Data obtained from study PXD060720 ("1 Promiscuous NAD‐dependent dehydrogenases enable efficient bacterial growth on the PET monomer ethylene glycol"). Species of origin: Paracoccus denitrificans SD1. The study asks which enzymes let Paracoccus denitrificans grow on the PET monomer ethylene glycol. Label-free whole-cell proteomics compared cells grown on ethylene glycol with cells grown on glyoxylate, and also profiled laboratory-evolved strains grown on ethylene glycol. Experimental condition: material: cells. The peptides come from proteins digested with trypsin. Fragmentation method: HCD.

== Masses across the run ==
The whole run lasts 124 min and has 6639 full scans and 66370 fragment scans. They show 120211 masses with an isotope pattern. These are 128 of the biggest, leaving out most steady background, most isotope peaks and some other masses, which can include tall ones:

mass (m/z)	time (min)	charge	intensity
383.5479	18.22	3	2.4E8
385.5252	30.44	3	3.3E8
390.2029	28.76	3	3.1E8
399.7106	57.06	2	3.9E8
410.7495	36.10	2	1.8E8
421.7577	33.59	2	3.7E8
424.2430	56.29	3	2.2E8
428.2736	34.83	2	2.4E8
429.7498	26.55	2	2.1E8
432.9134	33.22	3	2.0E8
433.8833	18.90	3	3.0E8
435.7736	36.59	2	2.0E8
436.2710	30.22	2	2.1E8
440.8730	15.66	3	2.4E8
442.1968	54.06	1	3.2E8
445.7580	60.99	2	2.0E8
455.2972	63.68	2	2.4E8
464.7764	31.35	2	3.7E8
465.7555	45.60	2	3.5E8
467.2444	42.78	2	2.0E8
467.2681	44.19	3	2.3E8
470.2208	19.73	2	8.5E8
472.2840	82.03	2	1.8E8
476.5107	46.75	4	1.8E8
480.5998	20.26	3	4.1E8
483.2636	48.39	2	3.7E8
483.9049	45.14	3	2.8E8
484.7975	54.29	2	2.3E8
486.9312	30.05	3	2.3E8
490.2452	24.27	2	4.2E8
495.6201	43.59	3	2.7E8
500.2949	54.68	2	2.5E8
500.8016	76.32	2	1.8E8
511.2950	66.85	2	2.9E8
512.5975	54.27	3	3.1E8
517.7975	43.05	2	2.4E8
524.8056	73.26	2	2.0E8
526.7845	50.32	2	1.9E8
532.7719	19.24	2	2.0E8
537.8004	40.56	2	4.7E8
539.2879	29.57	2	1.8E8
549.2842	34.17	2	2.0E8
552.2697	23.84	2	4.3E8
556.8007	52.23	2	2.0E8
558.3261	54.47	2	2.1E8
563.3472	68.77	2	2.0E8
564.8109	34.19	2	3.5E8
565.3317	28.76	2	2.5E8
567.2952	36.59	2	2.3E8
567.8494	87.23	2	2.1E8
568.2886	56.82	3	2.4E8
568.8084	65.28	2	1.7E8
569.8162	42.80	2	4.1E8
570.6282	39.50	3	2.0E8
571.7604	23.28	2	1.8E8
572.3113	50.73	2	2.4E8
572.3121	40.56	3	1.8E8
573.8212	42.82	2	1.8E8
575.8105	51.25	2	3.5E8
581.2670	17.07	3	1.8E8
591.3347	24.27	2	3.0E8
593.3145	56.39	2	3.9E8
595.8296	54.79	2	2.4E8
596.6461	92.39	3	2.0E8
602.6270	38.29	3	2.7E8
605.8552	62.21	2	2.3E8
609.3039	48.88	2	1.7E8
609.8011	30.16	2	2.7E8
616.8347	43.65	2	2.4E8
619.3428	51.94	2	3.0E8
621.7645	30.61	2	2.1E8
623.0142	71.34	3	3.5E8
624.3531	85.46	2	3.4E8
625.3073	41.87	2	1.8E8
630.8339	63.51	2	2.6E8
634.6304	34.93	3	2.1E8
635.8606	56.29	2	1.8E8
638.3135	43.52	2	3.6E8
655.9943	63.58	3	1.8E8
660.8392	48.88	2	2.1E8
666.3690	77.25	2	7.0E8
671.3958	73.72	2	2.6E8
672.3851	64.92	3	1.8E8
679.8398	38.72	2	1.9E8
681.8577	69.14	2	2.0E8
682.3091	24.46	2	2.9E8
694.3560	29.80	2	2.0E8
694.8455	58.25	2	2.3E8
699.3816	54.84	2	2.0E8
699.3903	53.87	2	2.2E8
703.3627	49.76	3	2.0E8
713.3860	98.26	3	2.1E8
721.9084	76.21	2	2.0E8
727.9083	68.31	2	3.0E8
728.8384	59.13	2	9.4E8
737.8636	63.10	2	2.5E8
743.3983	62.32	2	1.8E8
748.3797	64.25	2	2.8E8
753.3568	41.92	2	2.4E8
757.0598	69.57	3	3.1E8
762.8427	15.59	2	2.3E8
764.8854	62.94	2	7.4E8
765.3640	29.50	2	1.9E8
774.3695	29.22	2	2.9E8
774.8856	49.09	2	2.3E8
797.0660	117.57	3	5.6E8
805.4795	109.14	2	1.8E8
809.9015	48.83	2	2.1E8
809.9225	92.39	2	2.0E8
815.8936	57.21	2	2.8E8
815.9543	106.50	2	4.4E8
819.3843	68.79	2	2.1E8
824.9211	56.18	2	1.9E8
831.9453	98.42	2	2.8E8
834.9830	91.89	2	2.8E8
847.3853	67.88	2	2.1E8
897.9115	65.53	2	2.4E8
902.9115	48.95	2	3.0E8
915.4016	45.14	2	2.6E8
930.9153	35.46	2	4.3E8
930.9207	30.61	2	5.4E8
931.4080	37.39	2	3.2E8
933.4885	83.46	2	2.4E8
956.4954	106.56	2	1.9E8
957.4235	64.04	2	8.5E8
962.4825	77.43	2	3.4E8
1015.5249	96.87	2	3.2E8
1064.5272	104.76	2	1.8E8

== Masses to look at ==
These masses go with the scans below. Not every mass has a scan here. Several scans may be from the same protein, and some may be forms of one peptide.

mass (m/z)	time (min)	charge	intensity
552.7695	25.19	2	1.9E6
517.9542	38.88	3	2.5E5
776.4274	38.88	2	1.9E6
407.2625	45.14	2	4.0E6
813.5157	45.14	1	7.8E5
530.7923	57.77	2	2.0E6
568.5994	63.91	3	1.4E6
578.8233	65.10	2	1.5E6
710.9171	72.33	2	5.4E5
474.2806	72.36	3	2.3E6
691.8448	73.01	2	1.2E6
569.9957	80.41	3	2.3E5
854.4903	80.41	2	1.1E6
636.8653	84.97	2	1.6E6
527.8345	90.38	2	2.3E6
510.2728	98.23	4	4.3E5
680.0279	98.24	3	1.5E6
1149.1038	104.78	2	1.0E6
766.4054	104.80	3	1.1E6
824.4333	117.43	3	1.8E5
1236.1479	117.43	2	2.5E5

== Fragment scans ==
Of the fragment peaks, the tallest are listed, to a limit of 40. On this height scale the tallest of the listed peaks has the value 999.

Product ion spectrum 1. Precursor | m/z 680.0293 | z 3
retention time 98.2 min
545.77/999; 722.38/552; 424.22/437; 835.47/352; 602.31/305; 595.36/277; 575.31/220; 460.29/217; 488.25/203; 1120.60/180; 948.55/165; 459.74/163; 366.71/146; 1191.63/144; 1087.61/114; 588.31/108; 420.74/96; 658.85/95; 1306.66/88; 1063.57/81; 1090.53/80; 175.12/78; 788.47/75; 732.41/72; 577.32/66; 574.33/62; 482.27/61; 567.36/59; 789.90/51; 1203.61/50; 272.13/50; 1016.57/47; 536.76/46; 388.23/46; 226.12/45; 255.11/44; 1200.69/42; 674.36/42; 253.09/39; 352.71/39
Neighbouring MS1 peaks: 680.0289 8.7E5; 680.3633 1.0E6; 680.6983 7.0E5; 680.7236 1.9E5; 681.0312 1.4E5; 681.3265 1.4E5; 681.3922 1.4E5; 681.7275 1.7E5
Candidate: DRPILHDAGDLLFDALTR
Est. probability: 0.99
Other possibilities: none found
Marked peaks:
mz,ion
175.12,y(1)
253.09,internal-HD
255.11,b(2)-NH3
272.13,b(2)
366.71,b(6)++
424.22,b(7)++
459.74,b(8)++
482.27,b(4)
488.25,b(9)++
536.76,b(10)-H2O++
545.77,b(10)++
567.36,a(5)
575.31,y(5)
595.36,b(5)
602.31,b(11)++
658.85,b(12)++
674.36,parent-NH3+++
722.38,y(6)
732.41,b(6)
789.90,b(14)++
835.47,y(7)
948.55,y(8)
1063.57,y(9)
1090.53,b(10)
1120.60,y(10)
1191.63,y(11)
1203.61,b(11)
1306.66,y(12)
Probable co-eluting peptide: KTGGVFIHIAEVTLGTIQR/3 at m/z 680.73, with y(5) 574.33, y(7) 788.47, y(9) 1016.57, y(10) 1087.61, y(11) 1200.69

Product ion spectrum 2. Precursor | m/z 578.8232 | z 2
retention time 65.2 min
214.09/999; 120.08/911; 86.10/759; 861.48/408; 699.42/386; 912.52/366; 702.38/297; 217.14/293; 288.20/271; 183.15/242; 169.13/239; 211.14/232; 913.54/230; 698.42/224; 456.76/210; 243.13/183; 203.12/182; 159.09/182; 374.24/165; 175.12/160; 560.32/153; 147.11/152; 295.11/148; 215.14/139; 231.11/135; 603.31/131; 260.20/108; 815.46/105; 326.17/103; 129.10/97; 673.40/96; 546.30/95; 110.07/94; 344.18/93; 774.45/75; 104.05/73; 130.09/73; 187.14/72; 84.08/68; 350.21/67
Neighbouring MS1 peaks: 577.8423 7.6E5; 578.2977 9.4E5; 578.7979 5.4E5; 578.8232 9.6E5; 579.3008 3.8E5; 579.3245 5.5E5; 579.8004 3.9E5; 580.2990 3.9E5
Candidate: IMPLVEADLR
Est. probability: 0.99
Other possibilities: none found
Marked peaks:
mz,ion
86.10,imm. L/I
104.05,imm. M
175.12,y(1)
217.14,a(2)
288.20,y(2)
456.76,y(8)++
603.31,y(5)
702.38,y(6)
815.46,y(7)
912.52,y(8)
Probable co-eluting peptide: FM[Oxidation]STLWNLK/2 at m/z 578.30, with y(1) 147.11, y(2) 260.20, b(2) 295.11, y(3) 374.24, y(4) 560.32, y(5) 673.40, y(6) 774.45, y(7) 861.48

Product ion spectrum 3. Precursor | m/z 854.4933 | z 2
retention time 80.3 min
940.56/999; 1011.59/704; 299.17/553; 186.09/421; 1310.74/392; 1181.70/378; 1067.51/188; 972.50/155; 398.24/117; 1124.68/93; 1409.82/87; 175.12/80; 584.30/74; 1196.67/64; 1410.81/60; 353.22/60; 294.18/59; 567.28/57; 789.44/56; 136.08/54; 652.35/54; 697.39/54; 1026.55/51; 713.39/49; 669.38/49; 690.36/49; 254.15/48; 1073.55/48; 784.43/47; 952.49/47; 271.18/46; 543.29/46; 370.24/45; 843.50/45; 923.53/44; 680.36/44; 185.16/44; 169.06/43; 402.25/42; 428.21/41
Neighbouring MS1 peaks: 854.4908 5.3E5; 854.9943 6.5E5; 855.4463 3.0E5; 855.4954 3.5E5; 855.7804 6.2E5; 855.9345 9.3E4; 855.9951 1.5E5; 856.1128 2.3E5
Candidate: ANLVEGIAPGGTLLLNR
Est. probability: 0.99
Other possibilities: none found
Marked peaks:
mz,ion
169.06,b(2)-NH3
175.12,y(1)
186.09,b(2)
271.18,a(3)
299.17,b(3)
370.24,a(4)
398.24,b(4)
402.25,y(3)
567.28,b(6)-NH3
584.30,b(6)
680.36,b(7)-NH3
697.39,b(7)
843.50,y(8)
923.53,y(9)-NH3
940.56,y(9)
1011.59,y(10)
1124.68,y(11)
1181.70,y(12)
1310.74,y(13)
Probable co-eluting peptide: RFESGIVYDPITLTPEQTIADAK/3 at m/z 855.45, with b(6) 690.36, b(8) 952.49, y(9) 972.50, b(9) 1067.51, y(10) 1073.55

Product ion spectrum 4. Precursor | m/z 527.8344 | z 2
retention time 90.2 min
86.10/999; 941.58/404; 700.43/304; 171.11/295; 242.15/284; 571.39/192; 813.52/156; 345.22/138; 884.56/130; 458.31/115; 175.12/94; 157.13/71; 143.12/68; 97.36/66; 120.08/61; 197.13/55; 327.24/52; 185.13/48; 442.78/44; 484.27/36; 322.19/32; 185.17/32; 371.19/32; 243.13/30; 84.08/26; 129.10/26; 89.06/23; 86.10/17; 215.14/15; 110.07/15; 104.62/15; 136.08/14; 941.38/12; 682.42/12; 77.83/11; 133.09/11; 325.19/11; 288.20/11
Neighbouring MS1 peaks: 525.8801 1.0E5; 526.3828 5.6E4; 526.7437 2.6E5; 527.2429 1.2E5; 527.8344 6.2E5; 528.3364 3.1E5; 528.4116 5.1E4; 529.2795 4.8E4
Candidate: IGALELLGLR
Est. probability: 0.99
Other possibilities: none found
Marked peaks:
mz,ion
86.10,imm. L/I
143.12,a(2)
157.13,internal-AL-CO
171.11,b(2)
175.12,y(1)
185.13,internal-AL
215.14,internal-LE-CO
242.15,b(3)
243.13,internal-LE
288.20,y(2)
345.22,y(3)
371.19,internal-GALE
458.31,y(4)
484.27,b(5)
571.39,y(5)
682.42,y(6)-H2O
700.43,y(6)
813.52,y(7)
884.56,y(8)
941.58,y(9)

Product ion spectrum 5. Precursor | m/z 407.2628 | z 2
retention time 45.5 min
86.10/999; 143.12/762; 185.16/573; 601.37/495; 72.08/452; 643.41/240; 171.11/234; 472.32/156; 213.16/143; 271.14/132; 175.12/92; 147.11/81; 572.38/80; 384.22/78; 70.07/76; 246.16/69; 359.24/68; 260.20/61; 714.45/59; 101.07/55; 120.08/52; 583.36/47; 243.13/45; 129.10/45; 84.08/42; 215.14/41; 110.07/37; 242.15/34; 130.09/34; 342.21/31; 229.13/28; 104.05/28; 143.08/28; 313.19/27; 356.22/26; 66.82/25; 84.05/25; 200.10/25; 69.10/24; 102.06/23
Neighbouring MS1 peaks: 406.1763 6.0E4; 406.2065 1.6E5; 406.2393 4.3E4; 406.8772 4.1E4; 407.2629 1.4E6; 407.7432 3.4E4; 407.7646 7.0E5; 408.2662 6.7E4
Candidate: VIELIAR
Est. probability: 0.90
Other possibilities: none found
Marked peaks:
mz,ion
72.08,imm. V
84.05,imm. E-H2O
86.10,imm. L/I
102.06,imm. E
175.12,y(1)
185.16,a(2)
213.16,b(2)
215.14,internal-IE-CO
229.13,y(2)-NH3
243.13,internal-IE
246.16,y(2)
359.24,y(3)
472.32,y(4)
583.36,y(5)-H2O
601.37,y(5)
714.45,y(6)
Probable co-eluting peptide: GLAAQILK/2 at m/z 407.26, with y(1) 147.11, b(2) 171.11, b(3) 242.15, y(2) 260.20, b(4) 313.19, y(5) 572.38, y(6) 643.41

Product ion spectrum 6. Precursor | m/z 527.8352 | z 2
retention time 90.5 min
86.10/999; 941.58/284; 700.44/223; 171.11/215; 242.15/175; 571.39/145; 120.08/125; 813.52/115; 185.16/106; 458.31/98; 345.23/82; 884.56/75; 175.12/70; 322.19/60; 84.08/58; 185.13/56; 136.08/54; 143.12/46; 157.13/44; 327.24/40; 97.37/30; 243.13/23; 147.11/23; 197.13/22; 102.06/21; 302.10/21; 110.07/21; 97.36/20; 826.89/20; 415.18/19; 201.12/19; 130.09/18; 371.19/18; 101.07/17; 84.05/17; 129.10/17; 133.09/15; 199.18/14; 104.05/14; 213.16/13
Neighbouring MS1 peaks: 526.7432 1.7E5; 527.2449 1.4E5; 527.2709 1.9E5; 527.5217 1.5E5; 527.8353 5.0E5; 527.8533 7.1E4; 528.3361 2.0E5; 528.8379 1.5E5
The same precursor as scan 4 and at about the same time. The peaks in common include that scan's y(1), y(3), y(4), y(5), y(6), y(7), y(8) and y(9).
Candidate: IGALELLGLR
Est. probability: 0.99
Other possibilities: none found
Marked peaks:
mz,ion
84.05,imm. E-H2O
86.10,imm. L/I
102.06,imm. E
143.12,a(2)
157.13,internal-AL-CO
171.11,b(2)
175.12,y(1)
185.13,internal-AL
242.15,b(3)
243.13,internal-LE
345.23,y(3)
371.19,internal-GALE
458.31,y(4)
571.39,y(5)
700.44,y(6)
813.52,y(7)
884.56,y(8)
941.58,y(9)

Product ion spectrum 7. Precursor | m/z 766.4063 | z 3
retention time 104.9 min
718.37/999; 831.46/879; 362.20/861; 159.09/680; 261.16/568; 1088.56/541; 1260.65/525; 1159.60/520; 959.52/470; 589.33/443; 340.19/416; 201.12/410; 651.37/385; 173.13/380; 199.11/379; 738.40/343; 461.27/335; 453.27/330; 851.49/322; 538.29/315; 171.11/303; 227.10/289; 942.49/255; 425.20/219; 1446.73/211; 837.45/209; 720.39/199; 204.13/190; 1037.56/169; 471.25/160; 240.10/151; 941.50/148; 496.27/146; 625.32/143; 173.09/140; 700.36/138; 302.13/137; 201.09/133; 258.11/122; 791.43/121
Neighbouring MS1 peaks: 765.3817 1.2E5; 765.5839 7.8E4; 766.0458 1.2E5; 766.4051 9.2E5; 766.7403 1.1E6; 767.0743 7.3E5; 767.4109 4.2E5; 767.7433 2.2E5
Candidate: ISPTPEILWTAEQLEQVTGGK
Est. probability: 0.99
Other possibilities: none found
Marked peaks:
mz,ion
159.09,imm. W
171.11,internal-PT-CO
173.09,y(4)-NH3++
173.13,a(2)
199.11,internal-PT
201.09,internal-AE
201.12,b(2)
204.13,y(2)
227.10,internal-PE
240.10,internal-EQ-H2O
258.11,internal-EQ
261.16,y(3)
302.13,internal-TAE
340.19,internal-PEI
362.20,y(4)
425.20,internal-PTPE
453.27,internal-PEIL
461.27,y(5)
471.25,y(9)-H2O++
538.29,internal-PTPEI
589.33,y(6)
625.32,b(6)
651.37,internal-PTPEIL
700.36,y(7)-H2O
718.37,y(7)
720.39,b(7)-H2O
738.40,b(7)
831.46,y(8)
851.49,b(8)
942.49,y(9)-NH3
959.52,y(9)
1088.56,y(10)
1159.60,y(11)
1260.65,y(12)
1446.73,y(13)

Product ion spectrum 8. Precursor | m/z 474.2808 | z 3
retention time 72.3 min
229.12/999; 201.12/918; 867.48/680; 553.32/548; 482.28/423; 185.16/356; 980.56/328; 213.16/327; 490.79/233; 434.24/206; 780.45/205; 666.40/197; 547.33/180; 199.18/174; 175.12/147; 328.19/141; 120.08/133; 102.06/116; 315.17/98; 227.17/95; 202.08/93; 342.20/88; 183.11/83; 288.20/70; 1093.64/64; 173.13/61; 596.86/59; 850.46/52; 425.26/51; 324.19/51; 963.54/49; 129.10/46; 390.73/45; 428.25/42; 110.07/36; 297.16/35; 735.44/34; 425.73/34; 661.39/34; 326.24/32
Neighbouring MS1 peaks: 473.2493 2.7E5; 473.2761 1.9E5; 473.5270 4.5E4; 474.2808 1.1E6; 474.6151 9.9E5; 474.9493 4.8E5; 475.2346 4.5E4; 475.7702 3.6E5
Candidate: VEVLLSNLAGHLR
Est. probability: 0.99
Other possibilities: none found
Marked peaks:
mz,ion
102.06,imm. E
110.07,imm. H
175.12,y(1)
185.16,internal-VL-CO
199.18,internal-LL-CO
201.12,a(2)
202.08,internal-SN
213.16,internal-VL
227.17,internal-LL
229.12,b(2)
288.20,y(2)
297.16,internal-LSN-H2O
315.17,internal-LSN
324.19,internal-EVL-H2O
326.24,internal-VLL
328.19,b(3)
342.20,internal-EVL
390.73,y(7)++
425.26,y(3)
425.73,y(8)-NH3++
428.25,internal-LLSN
434.24,y(8)++
482.28,y(4)
490.79,y(9)++
547.33,y(10)++
553.32,y(5)
596.86,y(11)++
661.39,y(12)++
666.40,y(6)
780.45,y(7)
850.46,y(8)-NH3
867.48,y(8)
963.54,y(9)-NH3
980.56,y(9)
1093.64,y(10)

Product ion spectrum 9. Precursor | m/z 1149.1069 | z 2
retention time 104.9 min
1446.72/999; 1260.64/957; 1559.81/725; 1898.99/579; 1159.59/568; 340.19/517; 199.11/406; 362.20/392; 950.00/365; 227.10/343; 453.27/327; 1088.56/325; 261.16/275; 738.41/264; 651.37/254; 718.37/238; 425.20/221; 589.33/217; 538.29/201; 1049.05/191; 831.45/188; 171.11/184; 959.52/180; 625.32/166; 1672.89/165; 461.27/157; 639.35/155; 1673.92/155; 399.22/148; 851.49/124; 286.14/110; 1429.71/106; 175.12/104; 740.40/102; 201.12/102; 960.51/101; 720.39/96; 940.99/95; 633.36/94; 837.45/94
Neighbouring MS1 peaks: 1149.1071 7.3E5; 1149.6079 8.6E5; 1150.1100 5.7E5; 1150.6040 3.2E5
Same neutral mass as scan 7, at another charge and at about the same time. The peaks in common include that scan's y(6), y(7), y(8), y(9), y(10), y(11), y(12) and y(13).
Candidate: ISPTPEILWTAEQLEQVTGGK
Est. probability: 0.99
Other possibilities: none found
Marked peaks:
mz,ion
171.11,internal-PT-CO
199.11,internal-PT
201.12,b(2)
227.10,internal-PE
261.16,y(3)
286.14,internal-SPT
340.19,internal-PEI
362.20,y(4)
399.22,b(4)
425.20,internal-PTPE
453.27,internal-PEIL
461.27,y(5)
538.29,internal-PTPEI
589.33,y(6)
625.32,b(6)
639.35,internal-PEILW
651.37,internal-PTPEIL
718.37,y(7)
720.39,b(7)-H2O
738.41,b(7)
740.40,internal-PEILWT
831.45,y(8)
851.49,b(8)
940.99,y(17)-H2O++
950.00,y(17)++
959.52,y(9)
1049.05,y(19)++
1088.56,y(10)
1159.59,y(11)
1260.64,y(12)
1429.71,y(13)-NH3
1446.72,y(13)
1559.81,y(14)
1672.89,y(15)
1898.99,y(17)

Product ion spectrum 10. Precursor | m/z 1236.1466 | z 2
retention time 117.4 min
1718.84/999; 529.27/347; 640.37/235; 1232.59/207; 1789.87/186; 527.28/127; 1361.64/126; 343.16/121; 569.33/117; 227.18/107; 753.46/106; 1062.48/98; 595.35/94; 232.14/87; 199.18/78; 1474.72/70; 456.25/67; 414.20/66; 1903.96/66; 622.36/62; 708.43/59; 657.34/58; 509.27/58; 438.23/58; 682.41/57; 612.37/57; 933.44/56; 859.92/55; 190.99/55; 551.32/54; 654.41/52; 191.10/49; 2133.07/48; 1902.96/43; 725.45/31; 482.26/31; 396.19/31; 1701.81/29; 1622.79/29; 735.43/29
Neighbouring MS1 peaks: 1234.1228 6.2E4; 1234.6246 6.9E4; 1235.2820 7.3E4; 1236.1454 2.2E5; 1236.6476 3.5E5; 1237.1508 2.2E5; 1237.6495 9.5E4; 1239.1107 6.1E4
Candidate: LLLGGDLAPFLEGLEEFQPAEGR
Est. probability: 0.99
Other possibilities: none found
Marked peaks:
mz,ion
199.18,a(2)
227.18,b(2)
232.14,y(2)
343.16,internal-LGGD
529.27,y(5)
551.32,b(6)-H2O
569.33,b(6)
654.41,a(7)
657.34,y(6)
682.41,b(7)
725.45,a(8)
735.43,b(8)-H2O
753.46,b(8)
859.92,y(15)++
933.44,y(8)
1062.48,y(9)
1232.59,y(11)
1361.64,y(12)
1474.72,y(13)
1701.81,y(15)-NH3
1718.84,y(15)
1789.87,y(16)
1902.96,y(17)
1903.96,y(17) iso1

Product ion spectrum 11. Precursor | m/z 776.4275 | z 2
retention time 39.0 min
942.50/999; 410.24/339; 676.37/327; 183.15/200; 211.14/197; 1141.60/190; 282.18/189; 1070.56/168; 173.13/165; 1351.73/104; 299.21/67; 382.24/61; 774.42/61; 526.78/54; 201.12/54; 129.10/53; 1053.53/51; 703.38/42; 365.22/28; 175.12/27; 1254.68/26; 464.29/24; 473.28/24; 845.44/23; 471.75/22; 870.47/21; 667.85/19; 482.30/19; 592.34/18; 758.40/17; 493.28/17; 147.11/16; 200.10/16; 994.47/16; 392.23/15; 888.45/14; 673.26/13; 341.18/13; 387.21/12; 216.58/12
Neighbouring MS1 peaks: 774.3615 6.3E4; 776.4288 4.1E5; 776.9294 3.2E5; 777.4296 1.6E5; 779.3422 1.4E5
Candidate: TVPLAQPAATEAVQR
Est. probability: 0.99
Other possibilities: none found
Marked peaks:
mz,ion
173.13,a(2)
175.12,y(1)
183.15,internal-PL-CO
200.10,internal-AQ
201.12,b(2)
211.14,internal-PL
282.18,internal-PLA
341.18,internal-PAAT
410.24,internal-PLAQ
464.29,b(5)-H2O
471.75,y(9)++
473.28,y(4)
482.30,b(5)
526.78,y(10)-H2O++
592.34,b(6)-H2O
667.85,y(13)-NH3++
676.37,y(13)++
774.42,y(7)
845.44,y(8)
942.50,y(9)
1053.53,y(10)-NH3
1070.56,y(10)
1141.60,y(11)
1254.68,y(12)
1351.73,y(13)

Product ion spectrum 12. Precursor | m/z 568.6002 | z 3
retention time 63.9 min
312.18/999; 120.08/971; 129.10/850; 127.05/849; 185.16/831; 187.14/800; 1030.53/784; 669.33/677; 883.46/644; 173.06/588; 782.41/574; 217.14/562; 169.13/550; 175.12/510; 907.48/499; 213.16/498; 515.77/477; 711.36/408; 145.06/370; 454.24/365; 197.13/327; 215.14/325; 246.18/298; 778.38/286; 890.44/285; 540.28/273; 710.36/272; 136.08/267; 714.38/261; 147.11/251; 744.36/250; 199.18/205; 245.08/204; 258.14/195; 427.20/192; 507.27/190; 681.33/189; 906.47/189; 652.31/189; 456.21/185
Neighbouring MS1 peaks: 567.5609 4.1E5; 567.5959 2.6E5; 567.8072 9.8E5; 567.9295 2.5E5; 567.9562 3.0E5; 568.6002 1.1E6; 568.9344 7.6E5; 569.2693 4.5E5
Candidate: GDEDSGIFTLEIDHR
Est. probability: 0.99
Other possibilities: none found
Marked peaks:
mz,ion
120.08,imm. F
145.06,a(2)
173.06,b(2)
175.12,y(1)
187.14,internal-TL-CO
197.13,internal-TL-H2O
215.14,internal-TL
245.08,internal-DE
258.14,internal-SGI
312.18,y(2)
427.20,y(3)
515.77,y(8)++
669.33,y(5)
782.41,y(6)
883.46,y(7)
1030.53,y(8)

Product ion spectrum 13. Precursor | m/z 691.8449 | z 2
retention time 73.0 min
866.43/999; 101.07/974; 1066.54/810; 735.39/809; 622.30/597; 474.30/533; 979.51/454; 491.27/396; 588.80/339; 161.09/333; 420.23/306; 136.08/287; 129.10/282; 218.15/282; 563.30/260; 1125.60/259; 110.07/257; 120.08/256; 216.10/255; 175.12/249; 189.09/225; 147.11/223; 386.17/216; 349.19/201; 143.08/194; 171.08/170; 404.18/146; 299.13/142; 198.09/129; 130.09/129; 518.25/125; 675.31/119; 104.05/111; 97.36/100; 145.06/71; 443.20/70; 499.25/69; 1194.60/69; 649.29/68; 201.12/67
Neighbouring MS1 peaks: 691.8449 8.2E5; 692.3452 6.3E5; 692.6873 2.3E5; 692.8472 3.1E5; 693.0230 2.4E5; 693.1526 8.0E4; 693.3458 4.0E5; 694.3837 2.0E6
Candidate: TSQSLMLMAAMAK
Est. probability: 0.99
Other possibilities: none found
Marked peaks:
mz,ion
101.07,imm. Q
104.05,imm. M
129.10,y(1)-H2O
130.09,y(1)-NH3
143.08,internal-AA
147.11,y(1)
161.09,a(2)
171.08,b(2)-H2O
189.09,b(2)
198.09,internal-SQ-H2O
201.12,y(2)-NH3
216.10,internal-SQ
218.15,y(2)
299.13,b(3)-H2O
349.19,y(3)
386.17,b(4)-H2O
404.18,b(4)
420.23,y(4)
491.27,y(5)
499.25,b(5)-H2O
588.80,y(11)-H2O++
622.30,y(6)
735.39,y(7)
866.43,y(8)
979.51,y(9)
1066.54,y(10)
1194.60,y(11)

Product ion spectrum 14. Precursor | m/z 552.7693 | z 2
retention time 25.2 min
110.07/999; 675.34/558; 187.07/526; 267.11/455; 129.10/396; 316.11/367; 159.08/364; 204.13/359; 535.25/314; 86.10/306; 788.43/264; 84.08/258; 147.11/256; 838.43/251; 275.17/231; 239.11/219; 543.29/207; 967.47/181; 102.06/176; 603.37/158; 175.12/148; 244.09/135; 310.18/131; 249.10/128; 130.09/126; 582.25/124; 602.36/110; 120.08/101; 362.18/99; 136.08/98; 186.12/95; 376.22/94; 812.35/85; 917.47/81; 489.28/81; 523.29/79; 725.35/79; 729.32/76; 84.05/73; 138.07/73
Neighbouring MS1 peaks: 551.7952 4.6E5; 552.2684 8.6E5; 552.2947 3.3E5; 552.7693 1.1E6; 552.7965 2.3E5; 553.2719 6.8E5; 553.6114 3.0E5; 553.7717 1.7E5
Candidate: HELSDFTAGK
Est. probability: 0.99
Other possibilities: none found
Marked peaks:
mz,ion
84.05,imm. E-H2O
84.08,imm. K-NH3
86.10,imm. L/I
102.06,imm. E
110.07,imm. H
120.08,imm. F
129.10,y(1)-H2O
130.09,y(1)-NH3
147.11,y(1)
186.12,y(2)-H2O
204.13,y(2)
239.11,a(2)
249.10,b(2)-H2O
267.11,b(2)
275.17,y(3)
362.18,b(3)-H2O
376.22,y(4)
523.29,y(5)
582.25,b(5)
725.35,y(7)
729.32,b(6)
812.35,b(7)-H2O
838.43,y(8)
967.47,y(9)
Probable co-eluting peptide: DAEIGENSIR/2 at m/z 552.27, with y(1) 175.12, b(2) 187.07, b(3) 316.11, y(4) 489.28, y(6) 675.34, y(7) 788.43, y(8) 917.47

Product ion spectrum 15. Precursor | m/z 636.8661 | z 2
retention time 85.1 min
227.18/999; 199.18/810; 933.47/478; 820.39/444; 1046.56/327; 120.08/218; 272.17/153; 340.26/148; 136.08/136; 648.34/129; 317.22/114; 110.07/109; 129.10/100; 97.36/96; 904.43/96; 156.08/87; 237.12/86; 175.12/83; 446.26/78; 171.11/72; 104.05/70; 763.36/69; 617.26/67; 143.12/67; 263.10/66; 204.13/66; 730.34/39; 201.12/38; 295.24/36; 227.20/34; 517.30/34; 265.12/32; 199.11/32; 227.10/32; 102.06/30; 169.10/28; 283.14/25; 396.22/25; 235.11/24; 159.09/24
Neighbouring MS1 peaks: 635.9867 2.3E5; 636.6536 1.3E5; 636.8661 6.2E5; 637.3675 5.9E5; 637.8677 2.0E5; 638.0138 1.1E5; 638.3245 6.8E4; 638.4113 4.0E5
Candidate: ILILGDMAELGK
Est. probability: 0.99
Other possibilities: none found
Marked peaks:
mz,ion
102.06,imm. E
104.05,imm. M
129.10,y(1)-H2O
143.12,internal-LG-CO
171.11,internal-LG
199.18,a(2)
204.13,y(2)
227.18,b(2)
317.22,y(3)
340.26,b(3)
446.26,y(4)
517.30,y(5)
648.34,y(6)
763.36,y(7)
820.39,y(8)
933.47,y(9)
1046.56,y(10)

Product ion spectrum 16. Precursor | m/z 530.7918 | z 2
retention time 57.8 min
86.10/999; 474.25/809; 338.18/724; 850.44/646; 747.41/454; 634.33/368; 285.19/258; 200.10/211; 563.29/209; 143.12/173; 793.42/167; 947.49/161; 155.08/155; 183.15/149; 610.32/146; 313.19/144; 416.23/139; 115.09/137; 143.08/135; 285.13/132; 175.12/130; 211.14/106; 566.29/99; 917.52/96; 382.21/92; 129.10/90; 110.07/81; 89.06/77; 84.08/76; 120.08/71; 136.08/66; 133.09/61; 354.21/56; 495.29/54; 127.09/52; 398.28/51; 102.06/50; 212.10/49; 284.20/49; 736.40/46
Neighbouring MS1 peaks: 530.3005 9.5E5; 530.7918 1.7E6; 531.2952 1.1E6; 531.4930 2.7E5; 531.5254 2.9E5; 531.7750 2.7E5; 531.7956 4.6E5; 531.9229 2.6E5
Candidate: LPGGGLLDYR
Est. probability: 0.99
Other possibilities: none found
Marked peaks:
mz,ion
86.10,imm. L/I
127.09,internal-PG-CO
136.08,imm. Y
155.08,internal-PG
175.12,y(1)
183.15,a(2)
211.14,b(2)
212.10,internal-PGG
284.20,internal-GLL
338.18,y(2)
354.21,a(5)
382.21,b(5)
474.25,y(9)++
495.29,b(6)
566.29,y(4)
736.40,y(6)
793.42,y(7)
850.44,y(8)
947.49,y(9)
Probable co-eluting peptide: AAGILAFGPSR/2 at m/z 530.30, with b(2) 143.08, b(3) 200.10, b(4) 313.19, y(4) 416.23, y(5) 563.29, y(6) 634.33, y(7) 747.41, y(9) 917.52

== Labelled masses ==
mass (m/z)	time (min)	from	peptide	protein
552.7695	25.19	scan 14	HELSDFTAGK	Mur ligase, middle domain protein (A1B4Q1)
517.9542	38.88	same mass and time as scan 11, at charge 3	TVPLAQPAATEAVQR	Mur ligase, middle domain protein (A1B4Q1)
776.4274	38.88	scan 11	TVPLAQPAATEAVQR	Mur ligase, middle domain protein (A1B4Q1)
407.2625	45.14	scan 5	VIELIAR	Metal-dependent carboxypeptidase (A1B8C3)
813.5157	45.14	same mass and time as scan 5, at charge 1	VIELIAR	Metal-dependent carboxypeptidase (A1B8C3)
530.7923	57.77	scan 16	LPGGGLLDYR	Mur ligase, middle domain protein (A1B4Q1)
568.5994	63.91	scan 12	GDEDSGIFTLEIDHR	Mur ligase, middle domain protein (A1B4Q1)
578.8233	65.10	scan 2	IMPLVEADLR	Mur ligase, middle domain protein (A1B4Q1)
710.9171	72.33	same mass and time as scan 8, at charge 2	VEVLLSNLAGHLR	Mur ligase, middle domain protein (A1B4Q1)
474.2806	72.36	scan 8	VEVLLSNLAGHLR	Mur ligase, middle domain protein (A1B4Q1)
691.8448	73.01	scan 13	TSQSLMLMAAMAK	Mur ligase, middle domain protein (A1B4Q1)
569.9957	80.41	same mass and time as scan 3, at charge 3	ANLVEGIAPGGTLLLNR	Mur ligase, middle domain protein (A1B4Q1)
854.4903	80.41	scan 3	ANLVEGIAPGGTLLLNR	Mur ligase, middle domain protein (A1B4Q1)
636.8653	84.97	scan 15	ILILGDMAELGK	Mur ligase, middle domain protein (A1B4Q1)
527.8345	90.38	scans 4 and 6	IGALELLGLR	Mur ligase, middle domain protein (A1B4Q1)
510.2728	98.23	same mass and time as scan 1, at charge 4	DRPILHDAGDLLFDALTR	Mur ligase, middle domain protein (A1B4Q1)
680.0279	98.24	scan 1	DRPILHDAGDLLFDALTR	Mur ligase, middle domain protein (A1B4Q1)
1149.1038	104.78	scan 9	ISPTPEILWTAEQLEQVTGGK	Mur ligase, middle domain protein (A1B4Q1)
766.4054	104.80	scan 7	ISPTPEILWTAEQLEQVTGGK	Mur ligase, middle domain protein (A1B4Q1)
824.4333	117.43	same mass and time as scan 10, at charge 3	LLLGGDLAPFLEGLEEFQPAEGR	Mur ligase, middle domain protein (A1B4Q1)
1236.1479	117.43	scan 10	LLLGGDLAPFLEGLEEFQPAEGR	Mur ligase, middle domain protein (A1B4Q1)

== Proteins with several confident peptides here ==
- Scans 1, 2, 3, 4, 6, 7, 8, 9, 10, 11, 12, 13, 14, 15 and 16: 13 peptides of Mur ligase, middle domain protein (Pden_2407, A1B4Q1). These scans cover residues 42-51, 246-278, 295-309, 382-391, 529-549, 592-601, 669-681, 763-779, 825-834, 854-876, 920-931 and 982-994 of its 1020 residues.